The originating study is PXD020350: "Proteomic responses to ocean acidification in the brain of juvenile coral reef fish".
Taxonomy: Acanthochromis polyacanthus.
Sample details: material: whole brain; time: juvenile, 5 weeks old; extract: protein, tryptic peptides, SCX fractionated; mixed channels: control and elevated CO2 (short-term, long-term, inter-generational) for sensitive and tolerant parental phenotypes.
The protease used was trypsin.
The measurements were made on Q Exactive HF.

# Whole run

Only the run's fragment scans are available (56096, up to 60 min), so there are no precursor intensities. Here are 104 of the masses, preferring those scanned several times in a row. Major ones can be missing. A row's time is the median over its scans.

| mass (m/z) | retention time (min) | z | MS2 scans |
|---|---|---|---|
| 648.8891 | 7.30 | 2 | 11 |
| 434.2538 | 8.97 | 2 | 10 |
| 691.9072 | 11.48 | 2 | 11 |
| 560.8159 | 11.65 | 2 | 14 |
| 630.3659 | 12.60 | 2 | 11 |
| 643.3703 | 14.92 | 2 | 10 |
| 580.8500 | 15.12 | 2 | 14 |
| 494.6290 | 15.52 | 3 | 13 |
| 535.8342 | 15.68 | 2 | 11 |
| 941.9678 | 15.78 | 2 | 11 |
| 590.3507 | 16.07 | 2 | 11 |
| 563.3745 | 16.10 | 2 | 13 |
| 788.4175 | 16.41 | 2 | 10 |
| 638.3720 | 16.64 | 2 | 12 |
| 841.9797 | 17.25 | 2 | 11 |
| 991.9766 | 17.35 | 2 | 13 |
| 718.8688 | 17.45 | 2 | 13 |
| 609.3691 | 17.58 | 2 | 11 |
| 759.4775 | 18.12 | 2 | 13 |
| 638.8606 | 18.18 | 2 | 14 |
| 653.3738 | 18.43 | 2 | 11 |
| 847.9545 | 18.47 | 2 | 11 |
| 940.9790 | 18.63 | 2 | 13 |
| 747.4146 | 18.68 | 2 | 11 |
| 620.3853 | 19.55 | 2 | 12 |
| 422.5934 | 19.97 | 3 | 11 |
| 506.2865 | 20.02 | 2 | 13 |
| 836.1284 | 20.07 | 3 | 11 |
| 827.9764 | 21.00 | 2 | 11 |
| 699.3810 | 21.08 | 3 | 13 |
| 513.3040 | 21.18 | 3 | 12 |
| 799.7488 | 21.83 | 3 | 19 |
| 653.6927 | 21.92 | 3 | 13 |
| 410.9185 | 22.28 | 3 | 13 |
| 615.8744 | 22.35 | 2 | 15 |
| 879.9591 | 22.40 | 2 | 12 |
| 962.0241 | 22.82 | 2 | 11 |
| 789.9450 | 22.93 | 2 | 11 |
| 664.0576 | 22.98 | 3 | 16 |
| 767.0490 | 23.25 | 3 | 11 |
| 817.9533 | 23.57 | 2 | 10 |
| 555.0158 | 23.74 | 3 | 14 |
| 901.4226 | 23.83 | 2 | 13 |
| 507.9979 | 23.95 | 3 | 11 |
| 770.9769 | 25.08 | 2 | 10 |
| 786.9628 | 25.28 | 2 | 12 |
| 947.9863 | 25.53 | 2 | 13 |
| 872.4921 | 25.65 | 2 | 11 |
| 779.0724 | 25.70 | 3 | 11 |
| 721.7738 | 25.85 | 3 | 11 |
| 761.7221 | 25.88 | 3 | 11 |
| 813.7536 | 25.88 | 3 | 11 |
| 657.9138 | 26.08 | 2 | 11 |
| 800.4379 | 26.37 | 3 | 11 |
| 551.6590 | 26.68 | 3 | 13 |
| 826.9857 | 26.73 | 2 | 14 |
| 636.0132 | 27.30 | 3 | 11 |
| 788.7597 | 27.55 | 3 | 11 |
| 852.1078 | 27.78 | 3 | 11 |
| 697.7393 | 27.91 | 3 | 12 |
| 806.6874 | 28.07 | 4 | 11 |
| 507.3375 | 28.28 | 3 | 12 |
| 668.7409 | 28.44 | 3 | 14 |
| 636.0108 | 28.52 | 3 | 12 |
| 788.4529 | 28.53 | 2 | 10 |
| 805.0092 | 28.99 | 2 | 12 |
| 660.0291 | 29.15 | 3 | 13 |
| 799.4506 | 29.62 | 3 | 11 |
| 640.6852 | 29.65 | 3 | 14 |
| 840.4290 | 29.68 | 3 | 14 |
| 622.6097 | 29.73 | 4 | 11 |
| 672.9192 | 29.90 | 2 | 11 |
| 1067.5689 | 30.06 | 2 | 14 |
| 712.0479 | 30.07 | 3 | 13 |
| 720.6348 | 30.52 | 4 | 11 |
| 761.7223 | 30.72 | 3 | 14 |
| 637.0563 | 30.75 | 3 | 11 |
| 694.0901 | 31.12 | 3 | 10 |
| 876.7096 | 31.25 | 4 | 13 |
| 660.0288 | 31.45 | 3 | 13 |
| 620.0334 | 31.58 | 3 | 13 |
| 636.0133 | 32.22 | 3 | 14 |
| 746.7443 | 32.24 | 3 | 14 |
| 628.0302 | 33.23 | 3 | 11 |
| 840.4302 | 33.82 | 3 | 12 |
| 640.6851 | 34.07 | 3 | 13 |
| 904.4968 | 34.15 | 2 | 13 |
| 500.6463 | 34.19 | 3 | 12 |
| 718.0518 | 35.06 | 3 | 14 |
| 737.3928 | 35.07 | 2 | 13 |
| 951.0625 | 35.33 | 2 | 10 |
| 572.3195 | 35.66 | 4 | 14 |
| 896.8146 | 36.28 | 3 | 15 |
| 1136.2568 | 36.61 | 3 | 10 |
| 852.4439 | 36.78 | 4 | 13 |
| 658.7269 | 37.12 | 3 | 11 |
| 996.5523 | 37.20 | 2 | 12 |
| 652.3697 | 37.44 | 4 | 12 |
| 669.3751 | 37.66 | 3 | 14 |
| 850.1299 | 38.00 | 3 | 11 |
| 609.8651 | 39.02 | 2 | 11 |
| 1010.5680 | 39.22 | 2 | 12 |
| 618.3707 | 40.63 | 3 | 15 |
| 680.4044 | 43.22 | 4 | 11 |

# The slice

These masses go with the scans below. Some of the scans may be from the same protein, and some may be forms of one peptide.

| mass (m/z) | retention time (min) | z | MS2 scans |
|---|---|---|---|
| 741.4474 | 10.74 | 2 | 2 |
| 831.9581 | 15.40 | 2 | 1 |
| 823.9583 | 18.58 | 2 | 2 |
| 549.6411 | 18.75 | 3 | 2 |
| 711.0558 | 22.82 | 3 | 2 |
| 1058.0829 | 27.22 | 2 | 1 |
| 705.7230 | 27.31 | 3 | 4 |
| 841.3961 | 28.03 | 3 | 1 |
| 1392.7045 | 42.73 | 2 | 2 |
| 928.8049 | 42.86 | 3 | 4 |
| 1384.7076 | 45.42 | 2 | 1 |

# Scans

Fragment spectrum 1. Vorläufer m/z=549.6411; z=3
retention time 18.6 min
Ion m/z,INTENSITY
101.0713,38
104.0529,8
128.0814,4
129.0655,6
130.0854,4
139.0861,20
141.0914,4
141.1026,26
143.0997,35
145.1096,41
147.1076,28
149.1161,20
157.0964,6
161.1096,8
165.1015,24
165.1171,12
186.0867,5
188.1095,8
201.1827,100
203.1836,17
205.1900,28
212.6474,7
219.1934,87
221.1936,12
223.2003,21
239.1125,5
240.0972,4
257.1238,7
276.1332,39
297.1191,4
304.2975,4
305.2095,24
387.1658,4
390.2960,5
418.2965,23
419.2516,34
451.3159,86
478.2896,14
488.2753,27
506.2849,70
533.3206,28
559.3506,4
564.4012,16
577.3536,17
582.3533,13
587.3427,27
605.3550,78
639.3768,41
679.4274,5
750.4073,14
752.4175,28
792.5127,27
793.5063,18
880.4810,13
Call: [+304.2054]-NSVFQQGMK[+304.2054]
Probability: 99%
Protein: Sodium/potassium-transporting ATPase subunit alpha (A0A3Q1G984)
What each peak is: 101.0713 = imm. Q | 104.0529 = imm. M | 305.2095 = tag ion | 419.2516 = b1 | 451.3159 = y1 | 478.2896 = a2 | 488.2753 = b2-18 | 506.2849 = b2 | 577.3536 = a3 | 582.3533 = y2 | 587.3427 = b3-18 | 605.3550 = b3 | 639.3768 = y3 | 750.4073 = y4-17 | 752.4175 = b4 | 880.4810 = b5

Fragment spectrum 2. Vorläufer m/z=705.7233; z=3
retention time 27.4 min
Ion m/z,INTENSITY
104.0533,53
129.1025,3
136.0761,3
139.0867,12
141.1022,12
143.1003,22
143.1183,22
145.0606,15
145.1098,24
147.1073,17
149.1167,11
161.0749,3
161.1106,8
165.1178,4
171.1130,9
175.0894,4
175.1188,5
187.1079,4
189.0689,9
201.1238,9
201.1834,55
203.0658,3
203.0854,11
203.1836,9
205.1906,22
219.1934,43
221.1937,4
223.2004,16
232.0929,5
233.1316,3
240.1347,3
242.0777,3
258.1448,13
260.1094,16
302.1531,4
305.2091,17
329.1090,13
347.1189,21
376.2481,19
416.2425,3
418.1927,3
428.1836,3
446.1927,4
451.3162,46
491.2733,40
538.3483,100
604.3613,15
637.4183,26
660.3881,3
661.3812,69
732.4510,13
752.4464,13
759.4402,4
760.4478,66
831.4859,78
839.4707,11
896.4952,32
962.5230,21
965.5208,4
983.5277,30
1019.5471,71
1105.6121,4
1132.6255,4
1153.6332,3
Call: [+304.2054]-ADIGVAMGISGSDVSK[+304.2054]
Probability: 99%
Protein: Sodium/potassium-transporting ATPase subunit alpha (A0A3Q1G984)
What each peak is: 104.0533 = imm. M | 143.1183 = int. IG-28 | 145.0606 = int. SG | 161.0749 = int. MG-28 | 171.1130 = int. IG | 175.0894 = int. AM-28 | 187.1079 = int. VS | 189.0689 = int. MG | 201.1238 = int. IS | 203.0658 = int. SD | 203.0854 = int. AM | 232.0929 = int. SGS | 240.1347 = int. GIS-18 | 258.1448 = int. GIS | 302.1531 = int. VAM | 305.2091 = tag ion | 347.1189 = int. SGSD | 376.2481 = b1 | 451.3162 = y1 | 491.2733 = b2 | 538.3483 = y2 | 604.3613 = b3 | 637.4183 = y3 | 661.3812 = b4 | 732.4510 = a5 | 752.4464 = y4 | 760.4478 = b5 | 831.4859 = b6 | 839.4707 = y5 | 896.4952 = y6 | 962.5230 = b7 | 965.5208 = y7-18 | 983.5277 = y7 | 1019.5471 = b8 | 1132.6255 = b9 | 1153.6332 = y9

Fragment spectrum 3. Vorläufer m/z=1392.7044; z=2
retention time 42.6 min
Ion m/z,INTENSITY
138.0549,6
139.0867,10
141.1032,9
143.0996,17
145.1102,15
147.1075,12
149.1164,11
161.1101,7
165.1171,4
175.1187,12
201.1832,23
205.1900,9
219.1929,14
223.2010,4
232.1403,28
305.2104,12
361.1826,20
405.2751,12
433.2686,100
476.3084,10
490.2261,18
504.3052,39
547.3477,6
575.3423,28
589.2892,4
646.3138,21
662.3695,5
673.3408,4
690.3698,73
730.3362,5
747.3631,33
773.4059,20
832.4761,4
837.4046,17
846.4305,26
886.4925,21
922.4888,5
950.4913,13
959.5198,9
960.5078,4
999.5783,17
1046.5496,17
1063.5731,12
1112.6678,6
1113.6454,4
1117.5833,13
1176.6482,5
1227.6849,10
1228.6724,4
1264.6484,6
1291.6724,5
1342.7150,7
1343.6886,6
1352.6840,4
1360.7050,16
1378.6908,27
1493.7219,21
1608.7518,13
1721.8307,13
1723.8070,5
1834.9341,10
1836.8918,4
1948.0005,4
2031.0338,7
Call: [+304.2054]-QAADM[+15.9949]ILLDDNFASIVTGVEEGR
Probability: 99%
Protein: Sodium/potassium-transporting ATPase subunit alpha (A0A3Q1G984)
What each peak is: 175.1187 = y1 | 232.1403 = y2 | 305.2104 = tag ion | 361.1826 = y3 | 405.2751 = a1 | 433.2686 = b1 | 476.3084 = a2 | 490.2261 = y4 | 504.3052 = b2 | 547.3477 = a3 | 575.3423 = b3 | 589.2892 = y5 | 646.3138 = y6 | 673.3408 = b4-17 | 690.3698 = b4 | 730.3362 = y7-17 | 747.3631 = y7 | 773.4059 = b5-64 | 837.4046 = b5 | 846.4305 = y8 | 886.4925 = b6-64 | 950.4913 = b6 | 959.5198 = y9 | 999.5783 = b7-64 | 1046.5496 = y10 | 1063.5731 = b7 | 1112.6678 = b8-64 | 1117.5833 = y11 | 1176.6482 = b8 | 1227.6849 = b9-64 | 1264.6484 = y12 | 1291.6724 = b9 | 1342.7150 = b10-64 | 1360.7050 = precursor-64^2 | 1378.6908 = y13 | 1493.7219 = y14 | 1608.7518 = y15 | 1721.8307 = y16 | 1834.9341 = y17 | 1948.0005 = y18 | 2031.0338 = y19-64

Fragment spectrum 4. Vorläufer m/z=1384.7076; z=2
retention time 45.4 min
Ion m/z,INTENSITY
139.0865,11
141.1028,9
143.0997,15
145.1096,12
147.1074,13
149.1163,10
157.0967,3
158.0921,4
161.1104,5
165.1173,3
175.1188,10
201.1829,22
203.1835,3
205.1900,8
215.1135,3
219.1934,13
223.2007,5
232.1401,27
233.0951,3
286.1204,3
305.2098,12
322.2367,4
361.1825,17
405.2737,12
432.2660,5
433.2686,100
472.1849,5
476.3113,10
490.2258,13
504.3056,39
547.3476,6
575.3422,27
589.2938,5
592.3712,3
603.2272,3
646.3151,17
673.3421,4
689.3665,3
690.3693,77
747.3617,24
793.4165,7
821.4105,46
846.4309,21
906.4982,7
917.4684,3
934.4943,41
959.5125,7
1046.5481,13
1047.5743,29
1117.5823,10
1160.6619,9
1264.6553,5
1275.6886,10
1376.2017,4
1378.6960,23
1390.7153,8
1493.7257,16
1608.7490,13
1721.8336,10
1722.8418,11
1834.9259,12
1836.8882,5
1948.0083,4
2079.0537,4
Against scan 3, this peptide measures about 15.99 Da lighter. Recurring here: scan 3's y11, y12, y13, y14, y15, y16, y17 and y18. Shifted by that mass: that scan's b5 to 821.4105, b6 to 934.4943, b7 to 1047.5743, b8 to 1160.6619, b9 to 1275.6886.
Call: [+304.2054]-QAADMILLDDNFASIVTGVEEGR
Probability: 99%
Protein: Sodium/potassium-transporting ATPase subunit alpha (A0A3Q1G984)
What each peak is: 157.0967 = int. GV | 158.0921 = y1-17 | 175.1188 = y1 | 215.1135 = y2-17 | 232.1401 = y2 | 305.2098 = tag ion | 361.1825 = y3 | 405.2737 = a1 | 433.2686 = b1 | 476.3113 = a2 | 490.2258 = y4 | 504.3056 = b2 | 547.3476 = a3 | 575.3422 = b3 | 589.2938 = y5 | 646.3151 = y6 | 673.3421 = b4-17 | 690.3693 = b4 | 747.3617 = y7 | 793.4165 = a5 | 821.4105 = b5 | 846.4309 = y8 | 906.4982 = a6 | 917.4684 = b6-17 | 934.4943 = b6 | 959.5125 = y9 | 1046.5481 = y10 | 1047.5743 = b7 | 1117.5823 = y11 | 1160.6619 = b8 | 1264.6553 = y12 | 1275.6886 = b9 | 1376.2017 = precursor-17^2 | 1378.6960 = y13 | 1390.7153 = b10 | 1493.7257 = y14 | 1608.7490 = y15 | 1721.8336 = y16 | 1722.8418 = y16+i | 1834.9259 = y17 | 1948.0083 = y18 | 2079.0537 = y19

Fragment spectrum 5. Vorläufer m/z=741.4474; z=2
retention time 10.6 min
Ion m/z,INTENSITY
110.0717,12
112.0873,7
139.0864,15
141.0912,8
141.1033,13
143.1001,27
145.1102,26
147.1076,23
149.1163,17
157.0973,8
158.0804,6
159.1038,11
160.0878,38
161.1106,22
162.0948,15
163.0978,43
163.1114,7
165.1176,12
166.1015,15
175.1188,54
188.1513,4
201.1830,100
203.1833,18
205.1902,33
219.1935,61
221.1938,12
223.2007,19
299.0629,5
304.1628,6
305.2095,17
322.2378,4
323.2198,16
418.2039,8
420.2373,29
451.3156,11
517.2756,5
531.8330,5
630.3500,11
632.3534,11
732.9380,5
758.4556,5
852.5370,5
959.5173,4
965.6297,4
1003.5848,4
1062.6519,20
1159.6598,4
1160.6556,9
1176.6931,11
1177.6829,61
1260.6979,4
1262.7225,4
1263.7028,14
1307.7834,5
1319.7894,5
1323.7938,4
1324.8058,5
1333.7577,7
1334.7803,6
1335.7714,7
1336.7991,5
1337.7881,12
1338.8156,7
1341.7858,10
Call: [+304.2054]-DK[+304.2054]LVNER
Probability: 99%
Protein: Sodium/potassium-transporting ATPase subunit alpha (A0A3Q1G984)
What each peak is: 112.0873 = imm. R-17 | 175.1188 = y1 | 304.1628 = y2 | 418.2039 = y3 | 420.2373 = b1 | 517.2756 = y4 | 531.8330 = y6^2 | 630.3500 = y5 | 732.9380 = precursor-17^2 | 852.5370 = b2 | 965.6297 = b3 | 1062.6519 = y6 | 1307.7834 = b6

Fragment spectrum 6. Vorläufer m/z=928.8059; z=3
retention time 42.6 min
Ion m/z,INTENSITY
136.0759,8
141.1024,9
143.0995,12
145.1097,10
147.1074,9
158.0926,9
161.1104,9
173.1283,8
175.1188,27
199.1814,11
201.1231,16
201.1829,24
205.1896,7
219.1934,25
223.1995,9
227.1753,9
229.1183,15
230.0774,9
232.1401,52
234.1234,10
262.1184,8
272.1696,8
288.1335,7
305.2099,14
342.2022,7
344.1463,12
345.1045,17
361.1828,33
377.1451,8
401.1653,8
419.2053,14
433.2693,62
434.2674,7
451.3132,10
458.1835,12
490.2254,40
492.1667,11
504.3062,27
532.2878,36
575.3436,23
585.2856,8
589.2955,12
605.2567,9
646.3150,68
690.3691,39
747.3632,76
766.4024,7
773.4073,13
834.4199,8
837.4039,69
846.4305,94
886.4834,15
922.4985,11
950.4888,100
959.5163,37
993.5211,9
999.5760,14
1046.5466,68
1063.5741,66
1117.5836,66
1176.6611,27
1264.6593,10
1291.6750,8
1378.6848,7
The same neutral mass as scan 3, in a different charge state and at about the same time. The peaks in common include scan 3's y6, y7, y8, y9, y10, y11, y12 and y13.
Call: [+304.2054]-QAADM[+15.9949]ILLDDNFASIVTGVEEGR
Probability: 99%
Protein: Sodium/potassium-transporting ATPase subunit alpha (A0A3Q1G984)
What each peak is: 158.0926 = y1-17 | 173.1283 = int. SI-28 | 175.1188 = y1 | 199.1814 = int. IL-28 | 201.1231 = int. SI | 227.1753 = int. IL | 229.1183 = int. LD | 230.0774 = int. DN | 232.1401 = y2 | 234.1234 = int. NF-28 | 262.1184 = int. NF | 305.2099 = tag ion | 342.2022 = int. LLD | 344.1463 = int. LDD | 345.1045 = int. DDN | 361.1828 = y3 | 377.1451 = int. DNF | 433.2693 = b1 | 490.2254 = y4 | 504.3062 = b2 | 575.3436 = b3 | 589.2955 = y5 | 646.3150 = y6 | 690.3691 = b4 | 747.3632 = y7 | 773.4073 = b5-64 | 837.4039 = b5 | 846.4305 = y8 | 922.4985 = a6 | 950.4888 = b6 | 959.5163 = y9 | 999.5760 = b7-64 | 1046.5466 = y10 | 1063.5741 = b7 | 1117.5836 = y11 | 1176.6611 = b8 | 1264.6593 = y12 | 1291.6750 = b9 | 1378.6848 = y13

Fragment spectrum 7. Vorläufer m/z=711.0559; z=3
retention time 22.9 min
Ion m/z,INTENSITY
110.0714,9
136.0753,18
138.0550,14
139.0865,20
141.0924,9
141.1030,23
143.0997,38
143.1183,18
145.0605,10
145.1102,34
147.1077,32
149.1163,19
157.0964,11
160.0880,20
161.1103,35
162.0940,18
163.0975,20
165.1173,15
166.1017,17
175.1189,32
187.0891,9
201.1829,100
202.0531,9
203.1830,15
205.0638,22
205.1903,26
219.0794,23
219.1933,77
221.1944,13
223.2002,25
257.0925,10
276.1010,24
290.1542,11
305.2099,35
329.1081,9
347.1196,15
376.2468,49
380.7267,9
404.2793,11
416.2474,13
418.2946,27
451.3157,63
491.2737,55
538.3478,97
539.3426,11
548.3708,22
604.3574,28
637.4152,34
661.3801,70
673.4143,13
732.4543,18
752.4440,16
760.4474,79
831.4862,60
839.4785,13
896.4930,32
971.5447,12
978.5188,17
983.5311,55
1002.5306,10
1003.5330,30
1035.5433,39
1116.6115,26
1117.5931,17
Against scan 2, the neutral mass is about 16.00 Da heavier. Shared peaks include that scan's b6, y1, y2, y3, y4, y5, y6 and y7. Moved by the same mass: that scan's b7 to 978.5188, b8 to 1035.5433.
Call: [+304.2054]-ADIGVAM[+15.9949]GISGSDVSK[+304.2054]
Probability: 99%
Protein: Sodium/potassium-transporting ATPase subunit alpha (A0A3Q1G984)
What each peak is: 145.0605 = int. SG | 157.0964 = int. GV | 205.0638 = int. M[+15.9949]G | 219.0794 = int. AM[+15.9949] | 276.1010 = int. AM[+15.9949]G | 305.2099 = tag ion | 347.1196 = int. SGSD | 376.2468 = b1 | 451.3157 = y1 | 491.2737 = b2 | 538.3478 = y2 | 604.3574 = b3 | 637.4152 = y3 | 661.3801 = b4 | 732.4543 = a5 | 752.4440 = y4 | 760.4474 = b5 | 831.4862 = b6 | 839.4785 = y5 | 896.4930 = y6 | 971.5447 = b8-64 | 978.5188 = b7 | 983.5311 = y7 | 1035.5433 = b8

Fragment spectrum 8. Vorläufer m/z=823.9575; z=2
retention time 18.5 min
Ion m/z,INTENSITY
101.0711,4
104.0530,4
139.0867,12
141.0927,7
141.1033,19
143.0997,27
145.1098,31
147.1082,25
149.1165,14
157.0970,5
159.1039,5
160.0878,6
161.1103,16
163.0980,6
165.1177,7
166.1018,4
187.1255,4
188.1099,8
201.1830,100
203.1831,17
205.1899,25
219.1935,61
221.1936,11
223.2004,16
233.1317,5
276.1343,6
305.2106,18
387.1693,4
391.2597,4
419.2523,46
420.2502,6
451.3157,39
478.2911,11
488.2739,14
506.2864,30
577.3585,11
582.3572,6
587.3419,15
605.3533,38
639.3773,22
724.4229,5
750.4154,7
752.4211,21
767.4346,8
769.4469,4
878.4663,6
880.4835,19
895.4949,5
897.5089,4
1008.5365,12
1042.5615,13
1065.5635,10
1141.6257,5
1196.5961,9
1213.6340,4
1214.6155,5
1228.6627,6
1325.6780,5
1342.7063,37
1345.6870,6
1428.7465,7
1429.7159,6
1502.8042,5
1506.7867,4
Same neutral mass as scan 1, at another charge and at about the same time. Recurring here: that scan's b1, b2, b3, b4, b5, y1, y2 and y3.
Call: [+304.2054]-NSVFQQGMK[+304.2054]
Probability: 99%
Protein: Sodium/potassium-transporting ATPase subunit alpha (A0A3Q1G984)
What each peak is: 101.0711 = imm. Q | 104.0530 = imm. M | 305.2106 = tag ion | 391.2597 = a1 | 419.2523 = b1 | 451.3157 = y1 | 478.2911 = a2 | 488.2739 = b2-18 | 506.2864 = b2 | 577.3585 = a3 | 582.3572 = y2 | 587.3419 = b3-18 | 605.3533 = b3 | 639.3773 = y3 | 724.4229 = a4 | 750.4154 = y4-17 | 752.4211 = b4 | 767.4346 = y4 | 878.4663 = y5-17 | 880.4835 = b5 | 895.4949 = y5 | 1008.5365 = b6 | 1042.5615 = y6 | 1065.5635 = b7 | 1141.6257 = y7 | 1196.5961 = b8 | 1228.6627 = y8

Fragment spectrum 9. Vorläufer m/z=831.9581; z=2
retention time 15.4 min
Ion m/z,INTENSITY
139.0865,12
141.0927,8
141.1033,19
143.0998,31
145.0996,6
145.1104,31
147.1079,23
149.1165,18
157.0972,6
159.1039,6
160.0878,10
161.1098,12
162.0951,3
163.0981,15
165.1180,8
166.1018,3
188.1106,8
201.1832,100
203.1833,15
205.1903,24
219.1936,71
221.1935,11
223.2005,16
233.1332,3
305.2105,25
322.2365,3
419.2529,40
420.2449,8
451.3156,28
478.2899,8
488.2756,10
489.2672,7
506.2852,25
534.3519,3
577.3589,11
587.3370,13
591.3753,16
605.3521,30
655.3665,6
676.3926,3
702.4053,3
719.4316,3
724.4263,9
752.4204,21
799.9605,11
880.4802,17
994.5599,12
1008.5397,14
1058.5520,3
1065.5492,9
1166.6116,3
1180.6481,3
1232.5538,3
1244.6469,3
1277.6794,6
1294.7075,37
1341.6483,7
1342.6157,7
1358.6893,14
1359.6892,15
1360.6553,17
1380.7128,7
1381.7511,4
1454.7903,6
Against scan 1, the neutral mass is about 16.00 Da heavier. Shared peaks include scan 1's b1, b2, b3, b4, b5 and y1. Moved by the same mass: that scan's y3 to 655.3665.
Call: [+304.2054]-NSVFQQGM[+15.9949]K[+304.2054]
Probability: 99%
Protein: Sodium/potassium-transporting ATPase subunit alpha (A0A3Q1G984)
What each peak is: 305.2105 = tag ion | 419.2529 = b1 | 451.3156 = y1 | 478.2899 = a2 | 488.2756 = b2-18 | 506.2852 = b2 | 534.3519 = y2-64 | 577.3589 = a3 | 587.3370 = b3-18 | 591.3753 = y3-64 | 605.3521 = b3 | 655.3665 = y3 | 719.4316 = y4-64 | 724.4263 = a4 | 752.4204 = b4 | 880.4802 = b5 | 994.5599 = y6-64 | 1008.5397 = b6 | 1058.5520 = y6 | 1065.5492 = b7 | 1180.6481 = y8-64 | 1244.6469 = y8

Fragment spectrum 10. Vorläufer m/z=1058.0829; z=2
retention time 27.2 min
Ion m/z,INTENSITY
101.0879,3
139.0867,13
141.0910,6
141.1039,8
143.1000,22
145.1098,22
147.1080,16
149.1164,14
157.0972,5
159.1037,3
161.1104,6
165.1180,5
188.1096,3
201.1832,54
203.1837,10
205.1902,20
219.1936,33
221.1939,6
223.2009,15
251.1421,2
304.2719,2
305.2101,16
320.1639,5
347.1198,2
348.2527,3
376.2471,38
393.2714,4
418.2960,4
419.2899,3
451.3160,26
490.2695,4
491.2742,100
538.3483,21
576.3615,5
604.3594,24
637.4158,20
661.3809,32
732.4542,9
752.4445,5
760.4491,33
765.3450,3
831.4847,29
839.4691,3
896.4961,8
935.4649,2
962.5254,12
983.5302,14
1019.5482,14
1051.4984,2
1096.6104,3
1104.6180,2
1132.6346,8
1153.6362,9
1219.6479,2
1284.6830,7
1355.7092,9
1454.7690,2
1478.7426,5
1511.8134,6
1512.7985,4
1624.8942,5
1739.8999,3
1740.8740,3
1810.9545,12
The same neutral mass as scan 2, in a different charge state and at about the same time. The peaks in common include that scan's y1, y2, y3, y4, y5, y6, y7 and y9.
Call: [+304.2054]-ADIGVAMGISGSDVSK[+304.2054]
Probability: 99%
Protein: Sodium/potassium-transporting ATPase subunit alpha (A0A3Q1G984)
What each peak is: 157.0972 = int. GV | 305.2101 = tag ion | 347.1198 = int. SGSD | 348.2527 = a1 | 376.2471 = b1 | 451.3160 = y1 | 491.2742 = b2 | 538.3483 = y2 | 576.3615 = a3 | 604.3594 = b3 | 637.4158 = y3 | 661.3809 = b4 | 732.4542 = a5 | 752.4445 = y4 | 760.4491 = b5 | 831.4847 = b6 | 839.4691 = y5 | 896.4961 = y6 | 962.5254 = b7 | 983.5302 = y7 | 1019.5482 = b8 | 1096.6104 = y8 | 1132.6346 = b9 | 1153.6362 = y9 | 1284.6830 = y10 | 1355.7092 = y11 | 1454.7690 = y12 | 1478.7426 = b13 | 1511.8134 = y13 | 1624.8942 = y14 | 1739.8999 = y15

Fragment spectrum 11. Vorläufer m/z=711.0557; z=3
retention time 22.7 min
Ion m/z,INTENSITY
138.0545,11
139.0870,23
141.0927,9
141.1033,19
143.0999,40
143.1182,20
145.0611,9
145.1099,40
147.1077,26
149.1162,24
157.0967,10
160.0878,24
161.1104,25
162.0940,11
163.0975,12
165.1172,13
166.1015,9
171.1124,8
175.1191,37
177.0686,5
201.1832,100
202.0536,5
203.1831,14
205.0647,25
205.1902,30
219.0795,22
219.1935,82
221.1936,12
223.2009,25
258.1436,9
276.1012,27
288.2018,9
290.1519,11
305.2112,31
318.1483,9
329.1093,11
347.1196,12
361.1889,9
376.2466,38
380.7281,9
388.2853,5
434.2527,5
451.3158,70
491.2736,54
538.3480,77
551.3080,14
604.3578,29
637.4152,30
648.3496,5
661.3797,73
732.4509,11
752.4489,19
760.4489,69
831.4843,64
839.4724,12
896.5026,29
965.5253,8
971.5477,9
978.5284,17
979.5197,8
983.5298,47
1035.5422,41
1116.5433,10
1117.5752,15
The same precursor as scan 7 and at about the same time. Recurring here: that scan's b8, y1, y2, y3, y4, y5, y6 and y7.
Call: [+304.2054]-ADIGVAM[+15.9949]GISGSDVSK[+304.2054]
Probability: 99%
Protein: Sodium/potassium-transporting ATPase subunit alpha (A0A3Q1G984)
What each peak is: 143.1182 = int. IG-28 | 145.0611 = int. SG | 157.0967 = int. GV | 171.1124 = int. IG | 177.0686 = int. M[+15.9949]G-28 | 205.0647 = int. M[+15.9949]G | 219.0795 = int. AM[+15.9949] | 258.1436 = int. GIS | 276.1012 = int. AM[+15.9949]G | 305.2112 = tag ion | 318.1483 = int. VAM[+15.9949] | 347.1196 = int. SGSD | 376.2466 = b1 | 451.3158 = y1 | 491.2736 = b2 | 538.3480 = y2 | 604.3578 = b3 | 637.4152 = y3 | 661.3797 = b4 | 732.4509 = a5 | 752.4489 = y4 | 760.4489 = b5 | 831.4843 = b6 | 839.4724 = y5 | 896.5026 = y6 | 965.5253 = y7-18 | 971.5477 = b8-64 | 978.5284 = b7 | 983.5298 = y7 | 1035.5422 = b8

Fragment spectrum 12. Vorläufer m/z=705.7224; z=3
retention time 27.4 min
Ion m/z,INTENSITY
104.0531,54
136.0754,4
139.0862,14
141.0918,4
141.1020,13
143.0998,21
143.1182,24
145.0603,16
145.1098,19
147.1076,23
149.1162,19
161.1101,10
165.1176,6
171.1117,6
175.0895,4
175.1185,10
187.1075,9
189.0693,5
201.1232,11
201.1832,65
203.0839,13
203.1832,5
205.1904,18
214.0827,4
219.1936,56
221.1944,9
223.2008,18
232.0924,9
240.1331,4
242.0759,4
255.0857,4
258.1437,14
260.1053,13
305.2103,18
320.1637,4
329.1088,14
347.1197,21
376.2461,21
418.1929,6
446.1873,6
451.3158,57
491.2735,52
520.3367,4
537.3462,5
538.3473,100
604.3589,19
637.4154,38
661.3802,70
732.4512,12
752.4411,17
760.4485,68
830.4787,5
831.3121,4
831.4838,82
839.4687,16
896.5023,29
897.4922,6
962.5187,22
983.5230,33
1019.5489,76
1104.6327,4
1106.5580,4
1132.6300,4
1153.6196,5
Same precursor as scan 2 and at about the same time. The peaks in common include scan 2's y1, y2, y3, y4, y5, y6, y7 and y9.
Call: [+304.2054]-ADIGVAMGISGSDVSK[+304.2054]
Probability: 99%
Protein: Sodium/potassium-transporting ATPase subunit alpha (A0A3Q1G984)
What each peak is: 104.0531 = imm. M | 143.1182 = int. IG-28 | 145.0603 = int. SG | 171.1117 = int. IG | 175.0895 = int. AM-28 | 187.1075 = int. VS | 189.0693 = int. MG | 201.1232 = int. IS | 203.0839 = int. AM | 214.0827 = int. SGS-18 | 232.0924 = int. SGS | 240.1331 = int. GIS-18 | 258.1437 = int. GIS | 260.1053 = int. AMG | 305.2103 = tag ion | 347.1197 = int. SGSD | 376.2461 = b1 | 451.3158 = y1 | 491.2735 = b2 | 520.3367 = y2-18 | 538.3473 = y2 | 604.3589 = b3 | 637.4154 = y3 | 661.3802 = b4 | 732.4512 = a5 | 752.4411 = y4 | 760.4485 = b5 | 831.4838 = b6 | 839.4687 = y5 | 896.5023 = y6 | 962.5187 = b7 | 983.5230 = y7 | 1019.5489 = b8 | 1104.6327 = a9 | 1132.6300 = b9 | 1153.6196 = y9

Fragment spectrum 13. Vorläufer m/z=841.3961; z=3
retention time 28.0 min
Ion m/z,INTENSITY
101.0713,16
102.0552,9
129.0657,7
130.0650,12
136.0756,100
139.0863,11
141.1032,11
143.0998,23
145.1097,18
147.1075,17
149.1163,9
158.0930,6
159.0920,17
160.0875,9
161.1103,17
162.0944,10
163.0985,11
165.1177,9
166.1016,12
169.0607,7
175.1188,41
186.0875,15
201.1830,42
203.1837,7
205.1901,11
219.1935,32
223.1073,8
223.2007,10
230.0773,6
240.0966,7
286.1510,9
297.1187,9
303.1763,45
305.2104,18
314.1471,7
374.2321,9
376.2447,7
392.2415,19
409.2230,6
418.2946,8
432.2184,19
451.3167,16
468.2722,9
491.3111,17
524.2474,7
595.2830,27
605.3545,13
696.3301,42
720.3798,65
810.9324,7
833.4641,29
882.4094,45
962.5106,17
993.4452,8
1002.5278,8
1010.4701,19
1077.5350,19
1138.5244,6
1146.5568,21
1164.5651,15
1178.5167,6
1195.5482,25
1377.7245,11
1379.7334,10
Call: [+304.2054]-SVNDLEDSYGQQWTYEQR
Probability: 99%
Protein: Sodium/potassium-transporting ATPase subunit alpha (A0A3Q1G984)
What each peak is: 101.0713 = imm. Q | 102.0552 = imm. E | 136.0756 = imm. Y | 158.0930 = y1-17 | 159.0920 = imm. W | 175.1188 = y1 | 186.0875 = int. GQ | 230.0773 = int. ND | 286.1510 = y2-17 | 303.1763 = y2 | 305.2104 = tag ion | 314.1471 = int. GQQ | 392.2415 = b1 | 432.2184 = y3 | 491.3111 = b2 | 595.2830 = y4 | 605.3545 = b3 | 696.3301 = y5 | 720.3798 = b4 | 833.4641 = b5 | 882.4094 = y6 | 962.5106 = b6 | 993.4452 = y7-17 | 1010.4701 = y7 | 1077.5350 = b7 | 1138.5244 = y8 | 1146.5568 = b8-18 | 1164.5651 = b8 | 1178.5167 = y9-17 | 1195.5482 = y9

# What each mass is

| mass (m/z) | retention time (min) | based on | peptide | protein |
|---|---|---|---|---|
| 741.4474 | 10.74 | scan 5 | [+304.2054]-DK[+304.2054]LVNER | Sodium/potassium-transporting ATPase subunit alpha (A0A3Q1G984) |
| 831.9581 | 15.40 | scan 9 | [+304.2054]-NSVFQQGM[+15.9949]K[+304.2054] | Sodium/potassium-transporting ATPase subunit alpha (A0A3Q1G984) |
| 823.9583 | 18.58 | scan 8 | [+304.2054]-NSVFQQGMK[+304.2054] | Sodium/potassium-transporting ATPase subunit alpha (A0A3Q1G984) |
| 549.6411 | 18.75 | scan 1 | [+304.2054]-NSVFQQGMK[+304.2054] | Sodium/potassium-transporting ATPase subunit alpha (A0A3Q1G984) |
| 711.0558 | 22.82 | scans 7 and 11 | [+304.2054]-ADIGVAM[+15.9949]GISGSDVSK[+304.2054] | Sodium/potassium-transporting ATPase subunit alpha (A0A3Q1G984) |
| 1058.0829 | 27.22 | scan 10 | [+304.2054]-ADIGVAMGISGSDVSK[+304.2054] | Sodium/potassium-transporting ATPase subunit alpha (A0A3Q1G984) |
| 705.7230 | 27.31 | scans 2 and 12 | [+304.2054]-ADIGVAMGISGSDVSK[+304.2054] | Sodium/potassium-transporting ATPase subunit alpha (A0A3Q1G984) |
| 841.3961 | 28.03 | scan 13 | [+304.2054]-SVNDLEDSYGQQWTYEQR | Sodium/potassium-transporting ATPase subunit alpha (A0A3Q1G984) |
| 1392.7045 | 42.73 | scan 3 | [+304.2054]-QAADM[+15.9949]ILLDDNFASIVTGVEEGR | Sodium/potassium-transporting ATPase subunit alpha (A0A3Q1G984) |
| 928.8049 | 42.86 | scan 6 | [+304.2054]-QAADM[+15.9949]ILLDDNFASIVTGVEEGR | Sodium/potassium-transporting ATPase subunit alpha (A0A3Q1G984) |
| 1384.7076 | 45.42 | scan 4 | [+304.2054]-QAADMILLDDNFASIVTGVEEGR | Sodium/potassium-transporting ATPase subunit alpha (A0A3Q1G984) |

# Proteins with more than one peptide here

- Scans 1, 2, 3, 4, 5, 6, 7, 8, 9, 10, 11, 12 and 13: 5 peptides of Sodium/potassium-transporting ATPase subunit alpha (A0A3Q1G984). These scans cover residues 715-753, 829-835, 881-898 and 929-937 of its 1010 residues.